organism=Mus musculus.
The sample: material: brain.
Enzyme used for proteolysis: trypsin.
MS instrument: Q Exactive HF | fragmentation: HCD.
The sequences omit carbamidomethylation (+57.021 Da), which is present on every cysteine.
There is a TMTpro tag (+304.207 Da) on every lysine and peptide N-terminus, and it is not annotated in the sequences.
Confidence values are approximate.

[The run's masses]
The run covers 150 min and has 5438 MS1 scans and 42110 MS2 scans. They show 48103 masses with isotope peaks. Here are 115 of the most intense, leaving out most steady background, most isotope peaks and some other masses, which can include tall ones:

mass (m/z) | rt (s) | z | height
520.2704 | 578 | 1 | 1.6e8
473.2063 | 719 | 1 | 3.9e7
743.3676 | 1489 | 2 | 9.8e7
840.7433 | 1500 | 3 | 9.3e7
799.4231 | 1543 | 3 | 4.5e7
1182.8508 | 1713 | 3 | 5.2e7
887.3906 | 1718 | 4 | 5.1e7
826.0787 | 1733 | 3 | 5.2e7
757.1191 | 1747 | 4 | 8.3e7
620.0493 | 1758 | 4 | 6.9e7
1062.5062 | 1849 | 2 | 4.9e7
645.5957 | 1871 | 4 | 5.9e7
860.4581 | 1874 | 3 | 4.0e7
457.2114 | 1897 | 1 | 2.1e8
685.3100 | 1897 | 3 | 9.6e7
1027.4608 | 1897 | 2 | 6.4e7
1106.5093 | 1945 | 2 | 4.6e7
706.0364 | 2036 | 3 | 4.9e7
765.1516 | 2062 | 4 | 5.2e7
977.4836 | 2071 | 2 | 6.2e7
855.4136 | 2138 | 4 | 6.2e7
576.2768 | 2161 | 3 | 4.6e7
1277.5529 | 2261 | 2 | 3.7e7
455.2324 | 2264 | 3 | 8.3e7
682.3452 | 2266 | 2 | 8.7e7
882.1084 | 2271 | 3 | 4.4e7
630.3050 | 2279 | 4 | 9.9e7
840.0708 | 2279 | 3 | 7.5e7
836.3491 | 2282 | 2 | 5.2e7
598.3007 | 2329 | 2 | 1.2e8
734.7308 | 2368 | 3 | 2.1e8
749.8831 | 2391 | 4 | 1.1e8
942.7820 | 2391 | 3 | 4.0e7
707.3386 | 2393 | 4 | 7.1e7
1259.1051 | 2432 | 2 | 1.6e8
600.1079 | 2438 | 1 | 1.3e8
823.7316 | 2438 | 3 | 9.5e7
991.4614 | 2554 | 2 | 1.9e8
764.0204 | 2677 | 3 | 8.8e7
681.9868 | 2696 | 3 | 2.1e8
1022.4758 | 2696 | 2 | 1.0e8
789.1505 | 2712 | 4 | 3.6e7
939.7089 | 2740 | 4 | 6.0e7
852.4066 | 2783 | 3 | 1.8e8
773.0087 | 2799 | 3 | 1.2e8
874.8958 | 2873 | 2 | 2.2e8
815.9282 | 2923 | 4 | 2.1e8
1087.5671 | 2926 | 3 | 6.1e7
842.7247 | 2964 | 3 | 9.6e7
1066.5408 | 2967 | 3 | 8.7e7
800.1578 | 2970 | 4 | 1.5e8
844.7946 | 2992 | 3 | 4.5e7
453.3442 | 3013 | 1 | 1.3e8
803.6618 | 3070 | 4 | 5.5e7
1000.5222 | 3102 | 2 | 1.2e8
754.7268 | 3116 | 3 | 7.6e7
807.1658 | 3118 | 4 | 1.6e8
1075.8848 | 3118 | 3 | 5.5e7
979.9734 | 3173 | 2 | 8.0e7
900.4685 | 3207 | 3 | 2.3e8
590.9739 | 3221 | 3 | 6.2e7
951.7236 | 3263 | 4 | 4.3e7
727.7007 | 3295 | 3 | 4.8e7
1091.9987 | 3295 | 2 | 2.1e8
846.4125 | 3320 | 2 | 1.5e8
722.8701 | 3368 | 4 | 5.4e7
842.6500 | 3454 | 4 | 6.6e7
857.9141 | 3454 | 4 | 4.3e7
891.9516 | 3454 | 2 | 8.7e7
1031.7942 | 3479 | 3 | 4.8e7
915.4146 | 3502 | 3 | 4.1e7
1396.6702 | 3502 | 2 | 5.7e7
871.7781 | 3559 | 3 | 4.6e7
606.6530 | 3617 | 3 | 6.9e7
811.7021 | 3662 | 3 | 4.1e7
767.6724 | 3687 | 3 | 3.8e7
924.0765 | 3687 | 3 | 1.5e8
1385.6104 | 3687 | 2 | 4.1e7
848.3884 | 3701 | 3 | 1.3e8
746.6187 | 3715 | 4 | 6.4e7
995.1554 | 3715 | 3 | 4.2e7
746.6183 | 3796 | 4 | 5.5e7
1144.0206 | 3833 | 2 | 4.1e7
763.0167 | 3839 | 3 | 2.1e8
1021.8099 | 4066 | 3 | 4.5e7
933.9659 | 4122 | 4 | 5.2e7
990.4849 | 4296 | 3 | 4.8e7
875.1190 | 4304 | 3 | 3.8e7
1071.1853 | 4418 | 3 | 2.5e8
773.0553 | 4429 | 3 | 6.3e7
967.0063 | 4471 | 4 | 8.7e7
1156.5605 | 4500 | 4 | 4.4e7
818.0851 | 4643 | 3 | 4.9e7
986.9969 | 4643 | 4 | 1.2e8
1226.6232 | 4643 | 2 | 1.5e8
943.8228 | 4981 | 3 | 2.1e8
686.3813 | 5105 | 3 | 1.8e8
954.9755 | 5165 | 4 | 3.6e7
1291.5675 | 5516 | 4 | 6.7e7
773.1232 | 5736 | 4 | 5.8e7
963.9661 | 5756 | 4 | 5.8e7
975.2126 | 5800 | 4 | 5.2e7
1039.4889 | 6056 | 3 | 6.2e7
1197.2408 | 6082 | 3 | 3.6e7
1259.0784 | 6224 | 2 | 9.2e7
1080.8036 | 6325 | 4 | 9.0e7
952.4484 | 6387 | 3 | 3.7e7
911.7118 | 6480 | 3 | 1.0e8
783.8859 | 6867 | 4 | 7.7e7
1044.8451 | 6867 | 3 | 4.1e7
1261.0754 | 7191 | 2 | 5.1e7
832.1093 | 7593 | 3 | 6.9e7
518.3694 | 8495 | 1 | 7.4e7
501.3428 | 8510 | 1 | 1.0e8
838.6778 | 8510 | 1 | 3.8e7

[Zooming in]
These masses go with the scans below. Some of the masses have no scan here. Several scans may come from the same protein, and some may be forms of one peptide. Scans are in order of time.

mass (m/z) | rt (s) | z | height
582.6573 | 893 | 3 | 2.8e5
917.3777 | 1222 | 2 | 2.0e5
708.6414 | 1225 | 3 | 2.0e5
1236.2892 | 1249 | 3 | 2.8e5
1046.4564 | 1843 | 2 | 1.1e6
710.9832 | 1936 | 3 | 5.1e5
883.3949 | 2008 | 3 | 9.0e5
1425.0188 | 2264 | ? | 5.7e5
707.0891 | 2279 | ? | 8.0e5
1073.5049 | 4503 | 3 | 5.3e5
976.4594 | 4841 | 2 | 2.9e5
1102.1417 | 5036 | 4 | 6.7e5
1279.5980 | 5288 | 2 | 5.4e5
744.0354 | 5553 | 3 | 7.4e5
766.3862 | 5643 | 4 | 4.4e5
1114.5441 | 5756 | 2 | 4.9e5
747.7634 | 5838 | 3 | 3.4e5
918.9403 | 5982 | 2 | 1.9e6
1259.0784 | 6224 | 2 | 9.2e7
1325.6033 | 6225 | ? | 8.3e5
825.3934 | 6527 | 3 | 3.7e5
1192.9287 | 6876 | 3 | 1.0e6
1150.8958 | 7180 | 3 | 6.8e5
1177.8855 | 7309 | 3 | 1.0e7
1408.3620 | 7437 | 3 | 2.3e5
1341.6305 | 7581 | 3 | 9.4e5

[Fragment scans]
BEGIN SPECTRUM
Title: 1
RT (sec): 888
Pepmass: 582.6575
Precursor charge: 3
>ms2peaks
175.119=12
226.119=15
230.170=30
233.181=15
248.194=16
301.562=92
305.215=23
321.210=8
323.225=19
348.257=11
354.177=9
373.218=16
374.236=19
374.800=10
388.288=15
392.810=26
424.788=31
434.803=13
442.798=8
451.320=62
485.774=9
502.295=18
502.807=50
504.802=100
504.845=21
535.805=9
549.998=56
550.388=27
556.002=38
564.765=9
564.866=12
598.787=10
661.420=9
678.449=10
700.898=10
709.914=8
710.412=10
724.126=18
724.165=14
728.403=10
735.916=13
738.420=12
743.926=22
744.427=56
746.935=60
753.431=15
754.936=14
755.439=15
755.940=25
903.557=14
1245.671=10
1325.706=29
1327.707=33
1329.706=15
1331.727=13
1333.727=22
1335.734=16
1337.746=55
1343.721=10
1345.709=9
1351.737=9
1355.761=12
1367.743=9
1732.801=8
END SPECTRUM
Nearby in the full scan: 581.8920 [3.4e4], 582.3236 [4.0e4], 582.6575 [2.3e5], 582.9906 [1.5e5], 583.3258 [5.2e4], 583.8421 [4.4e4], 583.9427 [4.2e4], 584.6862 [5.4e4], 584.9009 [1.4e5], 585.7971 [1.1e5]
Peak annotations: whole tag 305.215 | b4-H3PO4²⁺ 373.218 | y1 451.320 | b6-H3PO4²⁺ 485.774 | b2-H3PO4 502.295 | precursor-H3PO4³⁺ 549.998 | y2 550.388 | b7²⁺ 598.787 | y3-NH3 661.420 | y3 678.449 | y5 903.557
What it could be:
  S[+79.9663]QSRPQQVK (very likely, 85%)
  SQS[+79.9663]RPQQVK (long shot, 10%)
Same sequence; the site is what is uncertain.
Source protein: Prickle-like protein 1 (Prickle1, Q3U5C7)

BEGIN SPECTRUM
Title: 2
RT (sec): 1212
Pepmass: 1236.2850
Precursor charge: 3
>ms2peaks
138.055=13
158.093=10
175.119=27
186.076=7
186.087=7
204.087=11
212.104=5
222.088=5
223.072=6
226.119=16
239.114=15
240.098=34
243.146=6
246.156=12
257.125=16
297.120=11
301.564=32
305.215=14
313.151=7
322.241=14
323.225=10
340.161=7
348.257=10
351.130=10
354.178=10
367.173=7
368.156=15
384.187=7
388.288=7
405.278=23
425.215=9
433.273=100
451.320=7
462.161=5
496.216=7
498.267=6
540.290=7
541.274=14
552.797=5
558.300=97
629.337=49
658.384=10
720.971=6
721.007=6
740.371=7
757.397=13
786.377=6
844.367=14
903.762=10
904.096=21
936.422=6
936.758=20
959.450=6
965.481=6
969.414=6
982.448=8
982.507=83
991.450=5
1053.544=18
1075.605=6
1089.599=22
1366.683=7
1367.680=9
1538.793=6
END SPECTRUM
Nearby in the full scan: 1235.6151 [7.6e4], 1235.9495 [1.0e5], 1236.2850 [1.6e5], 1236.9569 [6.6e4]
Peak annotations: y1-NH3 158.093 | y1 175.119 | internal QG 186.087 | internal PQ 226.119 | y2 246.156 | internal QQ 257.125 | whole tag 305.215 | internal PSQ 313.151 | internal PQQ 354.178 | internal QAPS 384.187 | a1 405.278 | internal QQAP 425.215 | b1 433.273 | y5-H2O 540.290 | y5-NH3 541.274 | y5 558.300 | y6 629.337 | b3 658.384 | y7-NH3 740.371 | y7 757.397 | y9-NH3 965.481 | y9 982.507 | y10 1053.544 | y13 1366.683 | y13 M+1 1367.680
What it could be:
  QPQTQQQQQQQQQQ[+0.9840]QGLGQQAPQQAPSQAR with an M+2 precursor (long shot, 10%)
  QPQTQQQQQ[+0.9840]QQQQQQGLGQQAPQQAPSQAR with an M+2 precursor (long shot, 10%)
  QPQTQQQQQQQ[+0.9840]QQQQGLGQQAPQQAPSQAR with an M+2 precursor (long shot, 10%)
  QPQTQQQQQQQQQ[+0.9840]QQGLGQQAPQQAPSQAR with an M+2 precursor (long shot, 5%)
Source protein: Protein bassoon (Bsn, O88737), if the peptide is right

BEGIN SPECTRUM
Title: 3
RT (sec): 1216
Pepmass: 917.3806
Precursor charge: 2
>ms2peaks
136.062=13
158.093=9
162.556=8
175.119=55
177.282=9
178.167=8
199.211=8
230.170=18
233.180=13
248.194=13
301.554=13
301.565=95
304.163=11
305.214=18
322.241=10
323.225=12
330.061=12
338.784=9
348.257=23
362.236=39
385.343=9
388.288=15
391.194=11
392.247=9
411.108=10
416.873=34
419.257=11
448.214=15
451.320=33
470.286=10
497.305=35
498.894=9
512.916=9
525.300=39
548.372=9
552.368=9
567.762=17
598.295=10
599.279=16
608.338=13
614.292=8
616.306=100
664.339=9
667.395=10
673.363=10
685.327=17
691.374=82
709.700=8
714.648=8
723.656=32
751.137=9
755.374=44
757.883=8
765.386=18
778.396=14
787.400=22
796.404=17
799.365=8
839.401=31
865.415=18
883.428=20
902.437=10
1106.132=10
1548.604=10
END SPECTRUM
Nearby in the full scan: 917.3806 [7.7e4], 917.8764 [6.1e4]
Peak annotations: y1-NH3 158.093 | y1 175.119 | y2 304.163 | whole tag 305.214 | b1 362.236 | y3 391.194 | y4 448.214 | a2 497.305 | b2 525.300 | y6-H2O 598.295 | y6-NH3 599.279 | b3-CH4SO 608.338 | y6 616.306 | y7-H3PO4 685.327 | b4-H3PO4 755.374 | y9-H3PO4 883.428
What it could be:
  GYM[+15.9949]T[+79.9663]PTS[+79.9663]PAGSER (near certain, 98%)
Source protein: Protein bassoon (Bsn, O88737)

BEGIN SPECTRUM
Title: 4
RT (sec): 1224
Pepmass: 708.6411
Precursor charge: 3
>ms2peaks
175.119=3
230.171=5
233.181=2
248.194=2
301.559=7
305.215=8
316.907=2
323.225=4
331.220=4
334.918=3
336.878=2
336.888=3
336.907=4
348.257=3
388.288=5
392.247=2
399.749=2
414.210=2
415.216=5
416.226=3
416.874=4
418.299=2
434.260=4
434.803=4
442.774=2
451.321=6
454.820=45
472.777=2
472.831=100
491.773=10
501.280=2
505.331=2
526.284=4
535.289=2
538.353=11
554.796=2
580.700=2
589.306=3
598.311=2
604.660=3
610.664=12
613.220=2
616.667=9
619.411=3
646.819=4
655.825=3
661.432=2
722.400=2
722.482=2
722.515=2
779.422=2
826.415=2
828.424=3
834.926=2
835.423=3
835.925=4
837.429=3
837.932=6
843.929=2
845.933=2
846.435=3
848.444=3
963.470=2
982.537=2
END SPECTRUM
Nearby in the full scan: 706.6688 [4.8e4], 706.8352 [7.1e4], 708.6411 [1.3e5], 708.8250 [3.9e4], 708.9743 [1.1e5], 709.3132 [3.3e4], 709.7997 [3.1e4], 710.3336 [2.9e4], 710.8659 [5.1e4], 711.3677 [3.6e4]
Peak annotations: whole tag 305.215 | b3²⁺ 331.220 | b4²⁺ 399.749 | b1 418.299 | b5-H3PO4²⁺ 434.260 | y1 451.321 | b6-H3PO4²⁺ 491.773 | b2 505.331 | y2 538.353 | b3 661.432 | y4-H3PO4 722.400 | y5-H3PO4 779.422 | b6-H3PO4 982.537
What it could be:
  LSRHS[+79.9663]DS[+79.9663]GS[+79.9663]DSK (very likely, 90%)
Source protein: Protein bassoon (Bsn, O88737)

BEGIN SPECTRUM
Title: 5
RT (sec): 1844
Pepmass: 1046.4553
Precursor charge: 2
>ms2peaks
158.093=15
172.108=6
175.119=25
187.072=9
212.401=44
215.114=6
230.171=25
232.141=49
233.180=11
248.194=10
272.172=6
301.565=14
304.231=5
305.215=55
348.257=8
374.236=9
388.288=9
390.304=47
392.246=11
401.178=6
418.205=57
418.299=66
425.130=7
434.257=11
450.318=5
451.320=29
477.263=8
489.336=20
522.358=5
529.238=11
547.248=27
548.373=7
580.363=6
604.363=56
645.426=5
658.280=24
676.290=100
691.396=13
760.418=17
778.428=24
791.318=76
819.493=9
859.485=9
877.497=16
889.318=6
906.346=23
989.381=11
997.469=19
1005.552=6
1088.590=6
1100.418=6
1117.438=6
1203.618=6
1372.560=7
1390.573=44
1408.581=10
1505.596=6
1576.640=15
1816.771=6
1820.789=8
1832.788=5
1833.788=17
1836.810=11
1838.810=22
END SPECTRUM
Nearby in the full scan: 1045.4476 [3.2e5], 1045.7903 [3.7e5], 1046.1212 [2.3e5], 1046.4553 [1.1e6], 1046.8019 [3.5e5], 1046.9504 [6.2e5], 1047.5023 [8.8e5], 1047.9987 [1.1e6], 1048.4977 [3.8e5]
Peak annotations: y1-NH3 158.093 | y1 175.119 | internal AD 187.072 | y2-NH3 215.114 | y2 232.141 | whole tag 305.215 | a1 390.304 | y4-NH3 401.178 | y4 418.205 | b1 418.299 | b2 489.336 | y5-H2O 529.238 | y5 547.248 | b3 604.363 | y6-H2O 658.280 | y6 676.290 | b4 691.396 | b5-H2O 760.418 | b5 778.428 | y7 791.318 | b6-H2O 859.485 | b6 877.497 | y8-NH3 889.318 | y8 906.346 | y9-H3PO4 989.381 | precursor-H3PO4²⁺ 997.469 | b7 1005.552 | b8-H3PO4 1088.590 | y10-H3PO4 1117.438 | b9-H3PO4 1203.618 | y13-H3PO4 1390.573 | y14-H3PO4 1505.596 | y15-H3PO4 1576.640
What it could be:
  IADSSVQT[+79.9663]DDEEGEGR (near certain, 99%)
Source protein: Protein bassoon (Bsn, O88737)

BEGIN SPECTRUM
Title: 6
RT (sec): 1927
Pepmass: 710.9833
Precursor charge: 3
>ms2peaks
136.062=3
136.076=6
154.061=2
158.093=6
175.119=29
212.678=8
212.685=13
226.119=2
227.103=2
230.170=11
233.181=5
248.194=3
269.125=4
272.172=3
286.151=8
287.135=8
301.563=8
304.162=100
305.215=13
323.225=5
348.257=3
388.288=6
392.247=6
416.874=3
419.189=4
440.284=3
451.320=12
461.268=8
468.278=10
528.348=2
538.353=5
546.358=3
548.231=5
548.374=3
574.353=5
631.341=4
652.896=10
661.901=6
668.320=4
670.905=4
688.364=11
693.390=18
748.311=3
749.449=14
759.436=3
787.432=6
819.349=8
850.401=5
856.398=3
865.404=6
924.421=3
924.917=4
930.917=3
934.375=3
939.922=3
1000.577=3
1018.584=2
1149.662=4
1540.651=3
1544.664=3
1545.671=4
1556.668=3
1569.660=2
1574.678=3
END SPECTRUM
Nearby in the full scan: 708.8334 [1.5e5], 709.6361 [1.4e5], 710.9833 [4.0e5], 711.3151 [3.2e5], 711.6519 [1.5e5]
Peak annotations: imm Y 136.076 | y1-NH3 158.093 | y1 175.119 | y2-H2O 286.151 | y2-NH3 287.135 | y2 304.162 | whole tag 305.215 | y3 419.189 | a1 440.284 | b1 468.278 | y4 548.231 | b2 631.341 | b3 688.364 | y6 748.311 | a4 759.436 | b4 787.432 | y7 819.349 | b13-H3PO4²⁺ 865.404 | y8 934.375
What it could be:
  YYGVSS[+79.9663]RDAAEEDER (toss-up, 50%)
  YYGVS[+79.9663]SRDAAEEDER (toss-up, 50%)
Same sequence; the site is what is uncertain.
Source protein: Protein bassoon (Bsn, O88737)

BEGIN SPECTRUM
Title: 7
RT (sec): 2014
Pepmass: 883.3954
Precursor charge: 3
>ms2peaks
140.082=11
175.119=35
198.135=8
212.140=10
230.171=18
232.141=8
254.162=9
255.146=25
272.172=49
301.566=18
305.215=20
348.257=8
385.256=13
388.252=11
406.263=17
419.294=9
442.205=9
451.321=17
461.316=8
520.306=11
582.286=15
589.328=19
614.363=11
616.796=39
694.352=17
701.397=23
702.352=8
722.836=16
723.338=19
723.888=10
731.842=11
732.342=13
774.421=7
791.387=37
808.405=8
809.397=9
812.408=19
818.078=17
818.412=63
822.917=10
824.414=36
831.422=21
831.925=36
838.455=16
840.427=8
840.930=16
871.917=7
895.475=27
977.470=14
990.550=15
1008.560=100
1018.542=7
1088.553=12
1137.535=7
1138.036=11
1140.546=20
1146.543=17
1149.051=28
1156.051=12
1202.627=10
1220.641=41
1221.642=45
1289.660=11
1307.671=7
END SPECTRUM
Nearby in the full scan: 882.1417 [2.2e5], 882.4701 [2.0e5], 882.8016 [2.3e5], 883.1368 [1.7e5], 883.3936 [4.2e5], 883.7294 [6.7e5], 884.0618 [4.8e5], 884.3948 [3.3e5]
Peak annotations: y1 175.119 | y2-H2O 254.162 | y2-NH3 255.146 | y2 272.172 | whole tag 305.215 | y3 385.256 | b1 406.263 | b2 520.306 | b8-H3PO4²⁺ 582.286 | b3-H3PO4 589.328 | y5 614.363 | y6 701.397 | b5-H3PO4 791.387 | y15-H3PO4²⁺ 831.422 | y15-H3PO4²⁺ M+1 831.925 | y7 838.455 | y8 895.475 | y9-H2O 990.550 | y9 1008.560 | y11-H2O 1202.627 | y11 1220.641 | y11 M+1 1221.642 | y12-H3PO4 1289.660
What it could be:
  TNS[+79.9663]SDSERS[+79.9663]PDLGHSTQIPR (toss-up, 60%)
  TNSS[+79.9663]DSERS[+79.9663]PDLGHSTQIPR (long shot, 20%)
  TNSSDS[+79.9663]ERS[+79.9663]PDLGHSTQIPR (long shot, 10%)
Same sequence; the site is what is uncertain.
Source protein: Phosphofurin acidic cluster sorting protein 1 (Pacs1, Q8K212)

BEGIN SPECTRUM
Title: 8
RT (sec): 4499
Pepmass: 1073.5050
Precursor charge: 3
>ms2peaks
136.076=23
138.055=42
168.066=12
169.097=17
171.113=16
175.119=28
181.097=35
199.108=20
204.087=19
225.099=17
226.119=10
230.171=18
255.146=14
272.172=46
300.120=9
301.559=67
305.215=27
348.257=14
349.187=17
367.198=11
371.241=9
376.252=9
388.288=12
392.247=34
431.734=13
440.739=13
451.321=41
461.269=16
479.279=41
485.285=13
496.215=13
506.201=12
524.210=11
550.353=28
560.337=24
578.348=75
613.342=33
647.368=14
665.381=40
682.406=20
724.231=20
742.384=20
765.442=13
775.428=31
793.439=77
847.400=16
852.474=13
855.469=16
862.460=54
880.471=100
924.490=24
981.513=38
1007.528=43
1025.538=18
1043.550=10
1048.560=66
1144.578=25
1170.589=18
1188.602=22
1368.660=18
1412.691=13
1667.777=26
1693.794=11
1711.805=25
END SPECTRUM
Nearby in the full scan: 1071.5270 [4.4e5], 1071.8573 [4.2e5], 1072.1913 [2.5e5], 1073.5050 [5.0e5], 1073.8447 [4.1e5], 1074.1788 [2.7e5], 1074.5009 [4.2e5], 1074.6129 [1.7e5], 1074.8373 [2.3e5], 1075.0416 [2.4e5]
Peak annotations: imm Y 136.076 | internal PA 169.097 | internal PT-CO 171.113 | y1 175.119 | internal PT-H2O 181.097 | internal PT 199.108 | internal SH 225.099 | y2-NH3 255.146 | y2 272.172 | internal PSD 300.120 | whole tag 305.215 | internal PAPT 367.198 | y3 371.241 | b1 392.247 | b2-H2O 461.269 | b2 479.279 | y4 485.285 | internal PSDSH 524.210 | a3 550.353 | b3-H2O 560.337 | b3 578.348 | y5 613.342 | b4-H2O 647.368 | b4 665.381 | y6 742.384 | a5 765.442 | b5-H2O 775.428 | b5 793.439 | a6 852.474 | y7 855.469 | b6-H2O 862.460 | b6 880.471 | y8-H3PO4 924.490 | y9-H3PO4 1025.538 | b8 1048.560 | y10-H3PO4 1188.602 | y12-H3PO4 1412.691 | y15-H3PO4 1711.805
What it could be:
  SSVSQSPAPTYPSDSHYTS[+79.9663]LEQNVPR (very likely, 95%)
Source protein: Protein bassoon (Bsn, O88737)

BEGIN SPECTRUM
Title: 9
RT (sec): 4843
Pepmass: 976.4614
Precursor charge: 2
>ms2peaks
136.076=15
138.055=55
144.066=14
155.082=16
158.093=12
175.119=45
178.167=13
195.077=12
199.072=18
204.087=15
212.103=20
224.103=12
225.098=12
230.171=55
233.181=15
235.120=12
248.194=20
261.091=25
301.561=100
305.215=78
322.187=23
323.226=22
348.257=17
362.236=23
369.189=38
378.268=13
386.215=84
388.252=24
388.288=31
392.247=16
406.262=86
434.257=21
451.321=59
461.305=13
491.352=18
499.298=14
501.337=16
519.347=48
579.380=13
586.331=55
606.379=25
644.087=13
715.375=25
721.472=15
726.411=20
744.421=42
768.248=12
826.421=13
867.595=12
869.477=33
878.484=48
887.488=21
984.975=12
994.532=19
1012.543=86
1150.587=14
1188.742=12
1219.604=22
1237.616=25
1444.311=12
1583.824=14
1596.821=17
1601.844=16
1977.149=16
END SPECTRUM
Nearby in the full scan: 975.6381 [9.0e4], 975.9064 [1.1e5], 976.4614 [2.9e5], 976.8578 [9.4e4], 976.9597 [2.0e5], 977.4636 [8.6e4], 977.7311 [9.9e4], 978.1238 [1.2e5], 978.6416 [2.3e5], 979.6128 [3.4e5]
Peak annotations: y1-NH3 158.093 | y1 175.119 | internal PGG 212.103 | whole tag 305.215 | y4-NH3 369.189 | a1 378.268 | y4 386.215 | b1 406.262 | a2 491.352 | y5 499.298 | b2-H2O 501.337 | b2 519.347 | y6 586.331 | b3 606.379 | y7 715.375 | y10-H2O 994.532 | y10 1012.543
What it could be:
  TISS[+79.9663]S[+79.9663]PSIESLPGGR (very likely, 95%)
Source protein: TBC1 domain family member 5 (Tbc1d5, Q80XQ2)

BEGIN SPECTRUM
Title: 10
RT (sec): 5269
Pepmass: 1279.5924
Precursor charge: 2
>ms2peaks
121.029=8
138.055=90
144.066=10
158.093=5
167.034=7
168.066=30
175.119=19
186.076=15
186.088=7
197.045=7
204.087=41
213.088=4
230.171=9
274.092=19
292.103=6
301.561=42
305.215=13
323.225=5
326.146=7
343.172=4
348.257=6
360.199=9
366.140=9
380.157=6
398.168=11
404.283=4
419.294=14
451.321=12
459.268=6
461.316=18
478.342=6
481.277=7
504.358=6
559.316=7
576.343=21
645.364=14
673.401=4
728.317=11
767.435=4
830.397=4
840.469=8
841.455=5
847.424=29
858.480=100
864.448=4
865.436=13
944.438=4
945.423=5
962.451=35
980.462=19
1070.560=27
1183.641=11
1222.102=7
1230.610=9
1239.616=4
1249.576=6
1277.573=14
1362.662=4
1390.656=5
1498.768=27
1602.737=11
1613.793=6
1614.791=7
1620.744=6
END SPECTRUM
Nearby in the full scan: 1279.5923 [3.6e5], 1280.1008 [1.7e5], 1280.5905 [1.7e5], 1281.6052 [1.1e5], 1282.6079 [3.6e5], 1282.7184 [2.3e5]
Peak annotations: y1-NH3 158.093 | y1 175.119 | internal GQ 186.088 | internal PD 213.088 | whole tag 305.215 | y3-NH3 343.172 | y3 360.199 | internal PDGQ 398.168 | y4 459.268 | b1 461.316 | b2-NH3 559.316 | b2 576.343 | b3-H3PO4 645.364 | y6 673.401 | y8-H2O 840.469 | y8-NH3 841.455 | b5-H3PO4 847.424 | y8 858.480 | b6-H3PO4 962.451 | y10 1070.560 | y11 1183.641 | precursor-H3PO4²⁺ 1230.610 | b8-H3PO4 1277.573 | b9-H3PO4 1390.656 | y13 1498.768 | b11-H3PO4 1602.737 | y14 1613.793 | y14 M+1 1614.791
What it could be:
  RDS[+79.9663]SDDWEIPDGQITVGQR (likely, 75%)
  RDSS[+79.9663]DDWEIPDGQITVGQR (long shot, 25%)
Same sequence; the site is what is uncertain.
Source protein: Serine/threonine-protein kinase B-raf (Braf, P28028)

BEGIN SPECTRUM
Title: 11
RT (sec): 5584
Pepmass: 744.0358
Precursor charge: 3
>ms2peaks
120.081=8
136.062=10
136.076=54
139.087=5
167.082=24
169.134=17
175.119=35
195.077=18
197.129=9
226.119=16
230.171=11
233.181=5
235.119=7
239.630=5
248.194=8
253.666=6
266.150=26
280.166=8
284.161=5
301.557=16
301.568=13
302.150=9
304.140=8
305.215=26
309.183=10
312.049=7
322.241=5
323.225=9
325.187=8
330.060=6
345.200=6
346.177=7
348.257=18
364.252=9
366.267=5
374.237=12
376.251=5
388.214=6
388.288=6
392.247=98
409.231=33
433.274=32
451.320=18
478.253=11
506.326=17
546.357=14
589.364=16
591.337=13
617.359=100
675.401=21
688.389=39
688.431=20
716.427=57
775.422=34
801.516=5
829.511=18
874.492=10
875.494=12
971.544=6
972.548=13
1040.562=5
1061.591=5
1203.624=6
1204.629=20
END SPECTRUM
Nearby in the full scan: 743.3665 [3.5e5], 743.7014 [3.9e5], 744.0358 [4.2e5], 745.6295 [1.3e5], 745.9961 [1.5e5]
Peak annotations: imm Y 136.076 | internal PV-CO 169.134 | y1 175.119 | internal PV 197.129 | internal PQ 226.119 | internal PH 235.119 | y4-H3PO4²⁺ 239.630 | internal PVS-H2O 266.150 | internal PVS 284.161 | whole tag 305.215 | internal PQV 325.187 | a1 364.252 | y7-H3PO4²⁺ 388.214 | b1 392.247 | y3 409.231 | y4-H3PO4 478.253 | a3 589.364 | y5-H3PO4 591.337 | b3 617.359 | y6-H3PO4 688.389 | a4 688.431 | b4 716.427 | y7-H3PO4 775.422 | a5 801.516 | b5 829.511 | y8-H3PO4 874.492 | y8-H3PO4 M+1 875.494 | y9-H3PO4 971.544 | y9-H3PO4 M+1 972.548 | b7-H3PO4 1061.591
What it could be:
  SPQVLYS[+79.9663]PVSPLS[+79.9663]PHR with an M+2 precursor (very likely, 95%)
Source protein: Protein bassoon (Bsn, O88737)

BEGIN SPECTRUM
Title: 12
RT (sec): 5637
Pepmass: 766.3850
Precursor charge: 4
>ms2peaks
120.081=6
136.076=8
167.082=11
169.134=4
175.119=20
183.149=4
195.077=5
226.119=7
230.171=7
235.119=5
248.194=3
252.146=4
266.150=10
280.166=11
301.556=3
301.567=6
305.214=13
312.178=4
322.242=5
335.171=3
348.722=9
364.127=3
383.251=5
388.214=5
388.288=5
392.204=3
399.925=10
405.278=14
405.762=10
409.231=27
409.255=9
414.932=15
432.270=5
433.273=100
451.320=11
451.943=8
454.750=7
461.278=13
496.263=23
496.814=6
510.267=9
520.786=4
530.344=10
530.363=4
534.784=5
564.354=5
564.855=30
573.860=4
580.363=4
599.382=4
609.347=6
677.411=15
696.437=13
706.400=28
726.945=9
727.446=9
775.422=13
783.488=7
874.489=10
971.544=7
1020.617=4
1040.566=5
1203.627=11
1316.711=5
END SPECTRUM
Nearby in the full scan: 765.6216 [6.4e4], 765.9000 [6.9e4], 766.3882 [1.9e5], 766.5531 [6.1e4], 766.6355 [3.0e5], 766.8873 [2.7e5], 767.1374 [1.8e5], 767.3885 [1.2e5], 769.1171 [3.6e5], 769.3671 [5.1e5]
Peak annotations: imm Y 136.076 | y1 175.119 | internal PQ 226.119 | internal PH 235.119 | whole tag 305.214 | y2 312.178 | internal S[+79.9663]PV 364.127 | y7-H3PO4²⁺ 388.214 | y3-NH3 392.204 | a1 405.278 | y3 409.231 | b1 433.273 | y4 496.263 | b4²⁺ 530.344 | internal PK 530.363 | b5-H3PO4²⁺ 564.855 | a3 599.382 | y5 609.347 | b7-H3PO4²⁺ 677.411 | y6 706.400 | b8-H3PO4²⁺ 726.945 | b8-H3PO4²⁺ M+1 727.446 | y7-H3PO4 775.422 | b9-H3PO4²⁺ 783.488 | y8-H3PO4 874.489 | y9-H3PO4 971.544
What it could be:
  QPPKS[+79.9663]PQVLYS[+79.9663]PVS[+79.9663]PLSPHR (toss-up, 60%)
  QPPKS[+79.9663]PQVLY[+79.9663]SPVS[+79.9663]PLSPHR (long shot, 35%)
Same sequence; the site is what is uncertain.
Source protein: Protein bassoon (Bsn, O88737)

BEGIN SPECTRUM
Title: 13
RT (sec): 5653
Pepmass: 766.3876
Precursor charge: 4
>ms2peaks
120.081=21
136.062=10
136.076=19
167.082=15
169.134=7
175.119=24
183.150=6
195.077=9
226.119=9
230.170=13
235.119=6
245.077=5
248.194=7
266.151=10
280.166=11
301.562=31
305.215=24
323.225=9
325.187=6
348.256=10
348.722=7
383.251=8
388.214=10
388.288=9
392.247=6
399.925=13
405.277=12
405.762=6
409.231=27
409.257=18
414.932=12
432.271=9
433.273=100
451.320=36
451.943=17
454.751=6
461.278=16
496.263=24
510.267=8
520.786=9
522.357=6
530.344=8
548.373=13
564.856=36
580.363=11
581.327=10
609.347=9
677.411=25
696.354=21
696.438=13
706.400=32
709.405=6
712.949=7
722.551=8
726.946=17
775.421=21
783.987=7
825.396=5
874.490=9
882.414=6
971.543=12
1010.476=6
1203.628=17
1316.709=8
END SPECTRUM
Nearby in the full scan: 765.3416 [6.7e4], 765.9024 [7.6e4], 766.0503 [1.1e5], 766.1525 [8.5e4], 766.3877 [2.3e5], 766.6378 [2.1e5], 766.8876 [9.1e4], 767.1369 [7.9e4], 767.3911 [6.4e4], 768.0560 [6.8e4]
Peak annotations: imm Y 136.076 | y1 175.119 | internal PQ 226.119 | internal PH 235.119 | whole tag 305.215 | internal PQV 325.187 | y7-H3PO4²⁺ 388.214 | a1 405.277 | y3 409.231 | b1 433.273 | y4 496.263 | b4²⁺ 530.344 | b5-H3PO4²⁺ 564.856 | y5 609.347 | b7-H3PO4²⁺ 677.411 | y6 706.400 | b8-H3PO4²⁺ 726.946 | y7-H3PO4 775.421 | y8-H3PO4 874.490 | y9-H3PO4 971.543
What it could be:
  QPPKS[+79.9663]PQVLYS[+79.9663]PVS[+79.9663]PLSPHR (toss-up, 60%)
  QPPKS[+79.9663]PQVLY[+79.9663]SPVS[+79.9663]PLSPHR (toss-up, 40%)
Same sequence; the site is what is uncertain.
Source protein: Protein bassoon (Bsn, O88737)

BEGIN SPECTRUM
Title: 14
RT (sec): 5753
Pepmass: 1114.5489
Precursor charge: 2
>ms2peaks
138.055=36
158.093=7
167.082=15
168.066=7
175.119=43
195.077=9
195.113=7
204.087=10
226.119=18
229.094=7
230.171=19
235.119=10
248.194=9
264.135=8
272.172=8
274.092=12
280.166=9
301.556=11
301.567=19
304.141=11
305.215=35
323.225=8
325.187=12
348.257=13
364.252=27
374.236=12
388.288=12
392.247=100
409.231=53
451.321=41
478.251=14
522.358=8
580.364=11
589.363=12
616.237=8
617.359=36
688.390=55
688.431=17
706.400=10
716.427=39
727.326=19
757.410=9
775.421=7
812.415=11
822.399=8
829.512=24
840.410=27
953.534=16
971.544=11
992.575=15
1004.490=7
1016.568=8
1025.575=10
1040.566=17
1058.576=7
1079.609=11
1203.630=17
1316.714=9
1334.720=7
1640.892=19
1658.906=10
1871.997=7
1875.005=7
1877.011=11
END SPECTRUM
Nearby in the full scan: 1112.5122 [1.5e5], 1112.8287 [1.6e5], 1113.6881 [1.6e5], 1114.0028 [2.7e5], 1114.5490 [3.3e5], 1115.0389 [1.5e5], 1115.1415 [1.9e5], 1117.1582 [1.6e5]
Peak annotations: y1-NH3 158.093 | y1 175.119 | internal PQ 226.119 | internal PH 235.119 | whole tag 305.215 | internal PQV 325.187 | a1 364.252 | b1 392.247 | y3 409.231 | y4-H3PO4 478.251 | a3 589.363 | b3 617.359 | y6-H3PO4 688.390 | a4 688.431 | b4 716.427 | y7-H3PO4 775.421 | b5 829.512 | y9-H3PO4 971.544 | b6 992.575
What it could be:
  SPQVLYS[+79.9663]PVSPLS[+79.9663]PHR (likely, 80%)
  SPQVLYSPVS[+79.9663]PLS[+79.9663]PHR (long shot, 10%)
Same sequence; the site is what is uncertain.
Source protein: Protein bassoon (Bsn, O88737)

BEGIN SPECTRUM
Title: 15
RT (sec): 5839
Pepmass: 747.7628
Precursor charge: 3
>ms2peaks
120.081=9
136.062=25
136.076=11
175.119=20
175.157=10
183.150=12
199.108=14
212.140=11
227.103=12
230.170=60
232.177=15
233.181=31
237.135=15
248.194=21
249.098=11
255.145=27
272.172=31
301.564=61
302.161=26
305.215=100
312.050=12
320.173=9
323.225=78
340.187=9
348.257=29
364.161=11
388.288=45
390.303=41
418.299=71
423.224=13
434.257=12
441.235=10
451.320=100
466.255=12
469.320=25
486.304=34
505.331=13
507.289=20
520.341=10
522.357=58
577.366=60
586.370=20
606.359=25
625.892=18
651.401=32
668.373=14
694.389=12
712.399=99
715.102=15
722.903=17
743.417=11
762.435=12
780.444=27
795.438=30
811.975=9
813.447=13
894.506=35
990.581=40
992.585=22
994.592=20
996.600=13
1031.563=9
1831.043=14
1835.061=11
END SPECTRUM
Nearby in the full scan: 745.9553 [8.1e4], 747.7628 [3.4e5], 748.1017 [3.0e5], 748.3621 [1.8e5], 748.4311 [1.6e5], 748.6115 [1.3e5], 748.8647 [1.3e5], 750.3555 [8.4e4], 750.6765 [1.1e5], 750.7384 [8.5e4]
Peak annotations: imm F 120.081 | whole tag 305.215 | internal PIE 340.187 | a1 390.303 | b1 418.299 | y1 451.320 | b3²⁺ 469.320 | b2 505.331 | y2 522.357 | b5-H3PO4²⁺ 577.366 | b6-H3PO4²⁺ 625.892 | y3 651.401 | precursor-H3PO4³⁺ 715.102 | b7-NH3²⁺ 722.903 | y4-H2O 762.435 | y4 780.444 | y6 990.581
What it could be:
  ISKFS[+79.9663]PIEEAK (near certain, 99%)
Source protein: Protein bassoon (Bsn, O88737)

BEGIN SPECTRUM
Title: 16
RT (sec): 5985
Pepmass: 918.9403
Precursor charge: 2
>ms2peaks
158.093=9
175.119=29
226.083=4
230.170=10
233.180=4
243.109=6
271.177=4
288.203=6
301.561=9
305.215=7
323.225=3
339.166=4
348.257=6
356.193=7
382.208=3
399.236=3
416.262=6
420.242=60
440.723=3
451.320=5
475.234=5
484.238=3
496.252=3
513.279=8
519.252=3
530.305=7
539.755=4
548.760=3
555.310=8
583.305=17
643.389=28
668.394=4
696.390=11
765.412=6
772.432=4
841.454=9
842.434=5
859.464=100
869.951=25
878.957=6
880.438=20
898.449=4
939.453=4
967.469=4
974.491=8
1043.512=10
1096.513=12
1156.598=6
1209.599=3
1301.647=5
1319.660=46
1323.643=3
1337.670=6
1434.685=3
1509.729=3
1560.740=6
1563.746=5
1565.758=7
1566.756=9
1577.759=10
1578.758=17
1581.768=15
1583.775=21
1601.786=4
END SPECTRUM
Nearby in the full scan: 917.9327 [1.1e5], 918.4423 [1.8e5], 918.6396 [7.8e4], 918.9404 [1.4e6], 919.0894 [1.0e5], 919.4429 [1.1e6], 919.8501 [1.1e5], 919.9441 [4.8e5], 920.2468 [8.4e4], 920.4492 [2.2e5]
Peak annotations: y1-NH3 158.093 | y1 175.119 | internal NQ 243.109 | y2-NH3 271.177 | y2 288.203 | whole tag 305.215 | internal LNQ 356.193 | y3-NH3 399.236 | y3 416.262 | b1 420.242 | y4-NH3 513.279 | y4 530.305 | a2 555.310 | b2 583.305 | y5 643.389 | a3 668.394 | b3 696.390 | b4-H3PO4 765.412 | y6 772.432 | y7-H2O 841.454 | y7-NH3 842.434 | y7 859.464 | precursor-H3PO4²⁺ 869.951 | b5-H3PO4 880.438 | b6-H3PO4 967.469 | y8 974.491 | y9-H3PO4 1043.512 | b7-H3PO4 1096.513 | y10-H3PO4 1156.598 | b8-H3PO4 1209.599 | y11-H3PO4 1319.660 | b9-H3PO4 1323.643
What it could be:
  DYLS[+79.9663]DSELNQLR (near certain, 99%)
Source protein: Protein bassoon (Bsn, O88737)

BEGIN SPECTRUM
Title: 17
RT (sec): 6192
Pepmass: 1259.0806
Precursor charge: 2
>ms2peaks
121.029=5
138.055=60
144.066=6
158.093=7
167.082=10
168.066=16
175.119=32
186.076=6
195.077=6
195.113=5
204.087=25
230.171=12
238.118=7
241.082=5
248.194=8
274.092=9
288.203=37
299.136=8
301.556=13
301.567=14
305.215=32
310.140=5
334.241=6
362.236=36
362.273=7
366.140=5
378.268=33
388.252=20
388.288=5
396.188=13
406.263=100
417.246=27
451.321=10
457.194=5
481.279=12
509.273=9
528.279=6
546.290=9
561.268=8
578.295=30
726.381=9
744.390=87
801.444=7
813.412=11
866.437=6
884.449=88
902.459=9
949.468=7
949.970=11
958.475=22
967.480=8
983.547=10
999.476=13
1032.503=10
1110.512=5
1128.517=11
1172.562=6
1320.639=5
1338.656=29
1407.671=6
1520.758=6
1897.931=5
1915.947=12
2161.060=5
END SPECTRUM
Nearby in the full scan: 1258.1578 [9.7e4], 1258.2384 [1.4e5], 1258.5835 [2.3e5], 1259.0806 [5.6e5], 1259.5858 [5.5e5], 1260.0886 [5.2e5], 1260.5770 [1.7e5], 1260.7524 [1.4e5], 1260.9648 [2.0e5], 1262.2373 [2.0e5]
Peak annotations: y1-NH3 158.093 | y1 175.119 | internal PP 195.113 | y2 288.203 | internal PSN 299.136 | whole tag 305.215 | a1 378.268 | internal PPSN 396.188 | b1 406.263 | y3 417.246 | internal PTEE 457.194 | internal PPSNL 509.273 | y4-H2O 528.279 | y4 546.290 | y6-H2O 726.381 | y6 744.390 | b5 801.444 | y7-H3PO4 813.412 | y8-H3PO4 884.449 | b7-H3PO4 983.547 | y9-H3PO4 999.476 | y10-H3PO4 1128.517 | y12-H3PO4 1338.656
What it could be:
  TPPSNLS[+79.9663]PIEDAS[+79.9663]PTEELR (near certain, 98%)
Source protein: Protein bassoon (Bsn, O88737) (or a close relative)

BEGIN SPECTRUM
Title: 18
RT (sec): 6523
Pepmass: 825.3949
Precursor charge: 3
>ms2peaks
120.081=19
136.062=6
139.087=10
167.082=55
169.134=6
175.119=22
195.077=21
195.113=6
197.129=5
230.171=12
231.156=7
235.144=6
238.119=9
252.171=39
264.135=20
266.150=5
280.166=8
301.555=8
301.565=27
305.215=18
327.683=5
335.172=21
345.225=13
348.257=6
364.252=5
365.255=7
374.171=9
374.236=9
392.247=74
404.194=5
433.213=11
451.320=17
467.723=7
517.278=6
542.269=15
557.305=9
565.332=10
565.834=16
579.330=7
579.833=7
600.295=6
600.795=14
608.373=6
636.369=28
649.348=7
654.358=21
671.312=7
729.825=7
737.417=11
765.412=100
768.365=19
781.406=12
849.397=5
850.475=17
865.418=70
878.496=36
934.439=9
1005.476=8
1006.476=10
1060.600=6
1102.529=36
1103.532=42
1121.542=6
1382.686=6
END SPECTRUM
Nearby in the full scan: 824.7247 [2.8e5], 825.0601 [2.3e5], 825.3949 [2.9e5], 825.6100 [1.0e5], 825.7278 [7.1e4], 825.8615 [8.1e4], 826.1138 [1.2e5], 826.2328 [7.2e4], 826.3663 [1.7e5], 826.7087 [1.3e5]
Peak annotations: -
What it could be: unidentified

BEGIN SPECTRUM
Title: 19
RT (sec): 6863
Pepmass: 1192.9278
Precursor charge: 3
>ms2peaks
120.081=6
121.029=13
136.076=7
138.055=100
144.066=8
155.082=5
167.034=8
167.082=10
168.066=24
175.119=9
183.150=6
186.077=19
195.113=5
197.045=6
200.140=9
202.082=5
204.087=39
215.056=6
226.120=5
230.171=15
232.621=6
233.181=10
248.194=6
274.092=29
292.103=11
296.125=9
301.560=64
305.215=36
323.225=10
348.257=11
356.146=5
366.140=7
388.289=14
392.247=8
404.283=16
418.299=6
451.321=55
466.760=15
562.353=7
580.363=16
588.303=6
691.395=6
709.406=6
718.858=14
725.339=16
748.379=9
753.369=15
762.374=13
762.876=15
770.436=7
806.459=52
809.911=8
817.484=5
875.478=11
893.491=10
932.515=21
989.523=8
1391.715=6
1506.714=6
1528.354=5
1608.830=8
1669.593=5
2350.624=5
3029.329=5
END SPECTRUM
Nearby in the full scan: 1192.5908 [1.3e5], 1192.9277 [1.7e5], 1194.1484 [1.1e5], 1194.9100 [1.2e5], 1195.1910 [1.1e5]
Peak annotations: imm F 120.081 | whole tag 305.215 | internal PEE 356.146 | b1 404.283 | y1 451.321 | b5²⁺ 466.760 | y2-H2O 562.353 | y2 580.363 | b7²⁺ 588.303 | y3-H2O 691.395 | y3 709.406 | b9²⁺ 718.858 | b10-H2O²⁺ 753.369 | b10²⁺ 762.374 | b10²⁺ M+1 762.876 | y4 806.459 | b11-H2O²⁺ 809.911 | b4 817.484 | y5-H3PO4 875.478 | b5 932.515 | y6-H3PO4 989.523 | b10-NH3 1506.714
What it could be:
  VRQEDENFNSLLQNGVNLNNS[+79.9663]PEEK with an M+1 precursor (likely, 80%)
  VRQEDENFNS[+79.9663]LLQN[+0.9840]GVNLNNSPEEK (long shot, 10%)
Source protein: Erbin (Erbin, Q80TH2)

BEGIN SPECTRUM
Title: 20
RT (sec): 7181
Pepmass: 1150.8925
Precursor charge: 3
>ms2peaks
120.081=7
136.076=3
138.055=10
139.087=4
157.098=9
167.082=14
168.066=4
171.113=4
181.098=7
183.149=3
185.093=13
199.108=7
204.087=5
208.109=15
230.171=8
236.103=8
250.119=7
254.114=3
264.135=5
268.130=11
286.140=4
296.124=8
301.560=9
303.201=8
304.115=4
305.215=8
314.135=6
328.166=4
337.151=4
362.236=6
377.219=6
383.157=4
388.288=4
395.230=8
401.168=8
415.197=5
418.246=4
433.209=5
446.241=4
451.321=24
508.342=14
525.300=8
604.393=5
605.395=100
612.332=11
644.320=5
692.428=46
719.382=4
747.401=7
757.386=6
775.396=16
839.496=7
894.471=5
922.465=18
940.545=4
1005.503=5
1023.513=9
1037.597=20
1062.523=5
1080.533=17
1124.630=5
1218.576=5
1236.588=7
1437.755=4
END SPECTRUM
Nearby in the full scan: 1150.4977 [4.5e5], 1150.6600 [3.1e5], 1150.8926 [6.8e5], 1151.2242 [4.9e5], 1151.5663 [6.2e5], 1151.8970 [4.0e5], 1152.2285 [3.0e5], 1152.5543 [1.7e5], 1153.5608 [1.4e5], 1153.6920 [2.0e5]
Peak annotations: imm F 120.081 | imm Y 136.076 | internal SP-CO 157.098 | internal SP-H2O 167.082 | internal TP-CO 171.113 | internal TP-H2O 181.098 | internal SP 185.093 | internal TP 199.108 | internal PST-H2O 268.130 | internal PST 286.140 | internal PSE-H2O 296.124 | y3²⁺ 303.201 | internal SES 304.115 | whole tag 305.215 | internal PSE 314.135 | b1 362.236 | internal PPLS 395.230 | internal PSES 401.168 | internal SPTF 433.209 | y1 451.321 | y2 508.342 | b2 525.300 | y3 605.395 | b3 612.332 | y4 692.428 | y11²⁺ 719.382 | a4 747.401 | b4-H2O 757.386 | b4 775.396 | y5 839.496 | a5 894.471 | b5 922.465 | y6 940.545 | b6-H2O 1005.503 | b6 1023.513 | y7 1037.597 | b7-H2O 1062.523 | b7 1080.533 | y8 1124.630 | b9-H3PO4 1236.588 | y11 1437.755
What it could be:
  GYSYFTGSS[+79.9663]PPLSPSTPSESPTFSPGK (toss-up, 60%)
  GYSYFTGSSPPLS[+79.9663]PSTPSESPTFSPGK (long shot, 15%)
  GYSYFTGS[+79.9663]SPPLSPSTPSESPTFSPGK (long shot, 10%)
  GYSYFTGSSPPLSPST[+79.9663]PSESPTFSPGK (long shot, 5%)
Same sequence; the site is what is uncertain.
Source protein: Protein bassoon (Bsn, O88737)

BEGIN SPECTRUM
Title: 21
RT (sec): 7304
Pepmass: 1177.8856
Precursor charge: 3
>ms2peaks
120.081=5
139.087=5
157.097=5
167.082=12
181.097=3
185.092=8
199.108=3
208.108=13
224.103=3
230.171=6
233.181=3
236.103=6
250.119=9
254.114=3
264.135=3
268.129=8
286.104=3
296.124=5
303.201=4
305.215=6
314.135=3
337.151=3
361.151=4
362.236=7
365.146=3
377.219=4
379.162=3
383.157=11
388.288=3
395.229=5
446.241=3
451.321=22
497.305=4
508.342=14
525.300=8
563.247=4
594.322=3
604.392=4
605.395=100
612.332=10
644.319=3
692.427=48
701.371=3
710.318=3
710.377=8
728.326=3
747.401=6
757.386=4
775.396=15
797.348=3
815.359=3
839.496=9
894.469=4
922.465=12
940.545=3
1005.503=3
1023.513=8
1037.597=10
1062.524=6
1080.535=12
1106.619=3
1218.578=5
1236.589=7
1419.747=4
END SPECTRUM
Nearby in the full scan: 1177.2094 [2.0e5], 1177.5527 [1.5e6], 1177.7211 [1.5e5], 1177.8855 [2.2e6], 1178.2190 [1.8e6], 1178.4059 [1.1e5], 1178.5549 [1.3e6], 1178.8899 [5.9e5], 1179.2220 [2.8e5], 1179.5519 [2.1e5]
Peak annotations: imm F 120.081 | internal SP-CO 157.097 | internal SP-H2O 167.082 | internal TP-H2O 181.097 | internal SP 185.092 | internal TP 199.108 | internal PSE-H2O 296.124 | y3²⁺ 303.201 | whole tag 305.215 | internal PSE 314.135 | b1 362.236 | internal PPLS 395.229 | y1 451.321 | a2 497.305 | y2 508.342 | b2 525.300 | b3-H2O 594.322 | y3 605.395 | b3 612.332 | y4 692.427 | y11-H3PO4²⁺ 710.377 | a4 747.401 | b4-H2O 757.386 | b4 775.396 | y5 839.496 | a5 894.469 | b5 922.465 | y6 940.545 | b6-H2O 1005.503 | b6 1023.513 | y7 1037.597 | b7-H2O 1062.524 | b7 1080.535 | y8-H3PO4 1106.619 | b9-H3PO4 1236.589 | y11-H3PO4 1419.747
What it could be:
  GYSYFTGSS[+79.9663]PPLSPSTPSES[+79.9663]PTFSPGK with an M+1 precursor (toss-up, 50%)
  GYSYFTGSSPPLS[+79.9663]PSTPSES[+79.9663]PTFSPGK with an M+1 precursor (long shot, 10%)
  GYSYFTGS[+79.9663]SPPLSPSTPSES[+79.9663]PTFSPGK with an M+1 precursor (long shot, 10%)
  GYSYFTGSSPPLSPST[+79.9663]PSES[+79.9663]PTFSPGK with an M+1 precursor (long shot, 5%)
Same sequence; the site is what is uncertain.
Source protein: Protein bassoon (Bsn, O88737), if the peptide is right

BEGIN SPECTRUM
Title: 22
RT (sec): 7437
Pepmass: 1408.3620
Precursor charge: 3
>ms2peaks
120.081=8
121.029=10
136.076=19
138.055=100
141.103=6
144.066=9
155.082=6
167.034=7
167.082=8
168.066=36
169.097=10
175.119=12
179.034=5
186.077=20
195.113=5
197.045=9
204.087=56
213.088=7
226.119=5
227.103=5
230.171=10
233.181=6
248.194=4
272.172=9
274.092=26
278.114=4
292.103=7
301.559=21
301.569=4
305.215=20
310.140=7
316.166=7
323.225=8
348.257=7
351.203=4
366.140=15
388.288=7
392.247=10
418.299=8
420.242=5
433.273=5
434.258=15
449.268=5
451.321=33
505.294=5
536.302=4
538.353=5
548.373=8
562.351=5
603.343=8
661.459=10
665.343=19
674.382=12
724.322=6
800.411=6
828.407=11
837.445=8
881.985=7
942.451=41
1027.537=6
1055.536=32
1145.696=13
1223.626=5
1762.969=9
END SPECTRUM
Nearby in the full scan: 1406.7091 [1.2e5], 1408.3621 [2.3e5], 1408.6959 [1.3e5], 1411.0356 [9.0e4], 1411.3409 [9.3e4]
Peak annotations: imm F 120.081 | imm Y 136.076 | whole tag 305.215 | internal PAF 316.166 | b1 392.247 | b2 449.268 | y1 451.321 | b3 536.302 | y3 661.459 | b4 665.343 | a5 800.411 | b5 828.407 | y15²⁺ 881.985 | b6 942.451 | a7 1027.537 | b7 1055.536 | y8 1145.696 | b9 1223.626 | y15 1762.969
What it could be:
  SGSEYNLPAFMSLYSPTET[+79.9663]PSGSSTTPSSGRPLK with an M+1 precursor (long shot, 30%)
  SGSEYNLPAFMSLYS[+79.9663]PTETPSGSSTTPSSGRPLK with an M+1 precursor (long shot, 30%)
  SGSEYNLPAFMS[+79.9663]LYSPTETPSGSSTTPSSGRPLK with an M+1 precursor (long shot, 15%)
  SGSEYNLPAFMSLY[+79.9663]SPTETPSGSSTTPSSGRPLK with an M+1 precursor (long shot, 10%)
Same sequence; the site is what is uncertain.
Source protein: Protein bassoon (Bsn, O88737), if the peptide is right

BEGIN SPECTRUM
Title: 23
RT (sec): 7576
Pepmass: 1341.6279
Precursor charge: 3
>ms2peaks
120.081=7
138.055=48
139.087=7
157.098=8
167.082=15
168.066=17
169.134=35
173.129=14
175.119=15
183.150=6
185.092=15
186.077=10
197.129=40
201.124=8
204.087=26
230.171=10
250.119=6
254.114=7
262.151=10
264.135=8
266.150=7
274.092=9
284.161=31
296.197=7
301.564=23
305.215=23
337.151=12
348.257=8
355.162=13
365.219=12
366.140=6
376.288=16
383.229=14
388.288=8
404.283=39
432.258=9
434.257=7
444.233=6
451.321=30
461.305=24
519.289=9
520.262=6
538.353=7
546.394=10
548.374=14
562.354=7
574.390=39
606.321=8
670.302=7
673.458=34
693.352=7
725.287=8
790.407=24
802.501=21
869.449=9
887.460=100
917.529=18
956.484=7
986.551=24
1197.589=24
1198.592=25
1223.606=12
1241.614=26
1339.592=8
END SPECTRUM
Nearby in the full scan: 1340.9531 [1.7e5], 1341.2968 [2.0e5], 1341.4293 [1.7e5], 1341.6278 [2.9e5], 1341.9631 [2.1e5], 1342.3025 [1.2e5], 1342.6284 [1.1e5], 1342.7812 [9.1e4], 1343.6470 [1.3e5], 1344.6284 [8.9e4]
Peak annotations: internal PS-CO 157.098 | internal PS-H2O 167.082 | internal PV-CO 169.134 | internal SL-CO 173.129 | y1 175.119 | internal PS 185.092 | internal PV 197.129 | internal SL 201.124 | y2 262.151 | internal SPV-H2O 266.150 | internal SPV 284.161 | internal PVV 296.197 | whole tag 305.215 | a1 376.288 | internal SPVV 383.229 | b1 404.283 | y4 432.258 | y9²⁺ 444.233 | b2 461.305 | y5 519.289 | a3 546.394 | b3 574.390 | y6 606.321 | y13²⁺ 670.302 | b4 673.458 | y7 693.352 | y8 790.407 | b5 802.501 | y9-H2O 869.449 | y9 887.460 | b6 917.529 | y10-H3PO4 956.484 | b7-H3PO4 986.551 | y13-H3PO4 1241.614 | y13 1339.592
What it could be:
  VGLVEDS[+79.9663]PSTAGDGDDSPVVSLTVPSTS[+79.9663]PPSSSGLSR with an M+2 precursor (likely, 70%)
  VGLVEDSPSTAGDGDDS[+79.9663]PVVSLTVPSTS[+79.9663]PPSSSGLSR with an M+2 precursor (long shot, 5%)
Same sequence; the site is what is uncertain.
Source protein: Phosphofurin acidic cluster sorting protein 1 (Pacs1, Q8K212), if the peptide is right

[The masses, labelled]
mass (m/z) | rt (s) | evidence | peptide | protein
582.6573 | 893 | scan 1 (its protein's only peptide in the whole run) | S[+79.9663]QSRPQQVK (site uncertain) | Prickle1 (rests on one peptide)
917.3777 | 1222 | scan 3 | GYM[+15.9949]T[+79.9663]PTS[+79.9663]PAGSER | Bsn
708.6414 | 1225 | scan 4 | LSRHS[+79.9663]DS[+79.9663]GS[+79.9663]DSK | Bsn
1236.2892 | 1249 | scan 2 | QPQTQQQQQQQQQQ[+0.9840]QGLGQQAPQQAPSQAR with an M+2 precursor (only a guess) | Bsn, if the peptide is right
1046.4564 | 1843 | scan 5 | IADSSVQT[+79.9663]DDEEGEGR | Bsn
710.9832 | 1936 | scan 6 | YYGVSS[+79.9663]RDAAEEDER (site uncertain) | Bsn
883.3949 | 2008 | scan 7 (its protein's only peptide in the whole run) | TNS[+79.9663]SDSERS[+79.9663]PDLGHSTQIPR (site uncertain) | Pacs1 (rests on one peptide)
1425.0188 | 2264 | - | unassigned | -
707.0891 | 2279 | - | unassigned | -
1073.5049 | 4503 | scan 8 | SSVSQSPAPTYPSDSHYTS[+79.9663]LEQNVPR | Bsn
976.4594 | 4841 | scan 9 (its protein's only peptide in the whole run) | TISS[+79.9663]S[+79.9663]PSIESLPGGR | Tbc1d5 (rests on one peptide)
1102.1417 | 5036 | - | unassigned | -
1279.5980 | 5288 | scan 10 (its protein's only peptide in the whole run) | RDS[+79.9663]SDDWEIPDGQITVGQR (site uncertain) | Braf (rests on one peptide)
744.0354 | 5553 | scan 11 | SPQVLYS[+79.9663]PVSPLS[+79.9663]PHR with an M+2 precursor | Bsn
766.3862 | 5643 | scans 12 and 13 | QPPKS[+79.9663]PQVLYS[+79.9663]PVS[+79.9663]PLSPHR (site uncertain) | Bsn
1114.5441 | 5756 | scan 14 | SPQVLYS[+79.9663]PVSPLS[+79.9663]PHR (site uncertain) | Bsn
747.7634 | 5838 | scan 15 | ISKFS[+79.9663]PIEEAK | Bsn
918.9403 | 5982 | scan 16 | DYLS[+79.9663]DSELNQLR | Bsn
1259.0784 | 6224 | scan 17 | TPPSNLS[+79.9663]PIEDAS[+79.9663]PTEELR | Bsn (or a close relative)
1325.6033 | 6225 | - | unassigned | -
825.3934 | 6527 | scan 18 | unassigned | -
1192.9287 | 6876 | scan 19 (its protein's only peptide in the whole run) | VRQEDENFNSLLQNGVNLNNS[+79.9663]PEEK with an M+1 precursor (modification uncertain) | Erbin (rests on one peptide)
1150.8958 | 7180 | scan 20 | GYSYFTGSS[+79.9663]PPLSPSTPSESPTFSPGK (site uncertain) | Bsn
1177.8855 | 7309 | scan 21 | GYSYFTGSS[+79.9663]PPLSPSTPSES[+79.9663]PTFSPGK with an M+1 precursor (only a guess) | Bsn, if the peptide is right
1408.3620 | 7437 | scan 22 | SGSEYNLPAFMSLYSPTET[+79.9663]PSGSSTTPSSGRPLK with an M+1 precursor (only a guess) | Bsn, if the peptide is right
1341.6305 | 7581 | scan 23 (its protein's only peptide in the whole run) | VGLVEDS[+79.9663]PSTAGDGDDSPVVSLTVPSTS[+79.9663]PPSSSGLSR with an M+2 precursor (uncertain) | Pacs1, if the peptide is right (rests on one peptide)

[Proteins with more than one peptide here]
- Scans 3, 4, 5, 6, 8, 11, 12, 13, 14, 15, 16, 17 and 20: 11 peptides of Protein bassoon (Bsn, O88737). These scans cover residues 1102-1120, 1401-1413, 1474-1500, 2588-2603, 2641-2652, 2795-2814, 3019-3030, 3213-3238, 3378-3388 and 3431-3445 of its 3942 residues. 1 of the peptides could also come from a close relative. Scans 2, 21 and 22 may belong here too.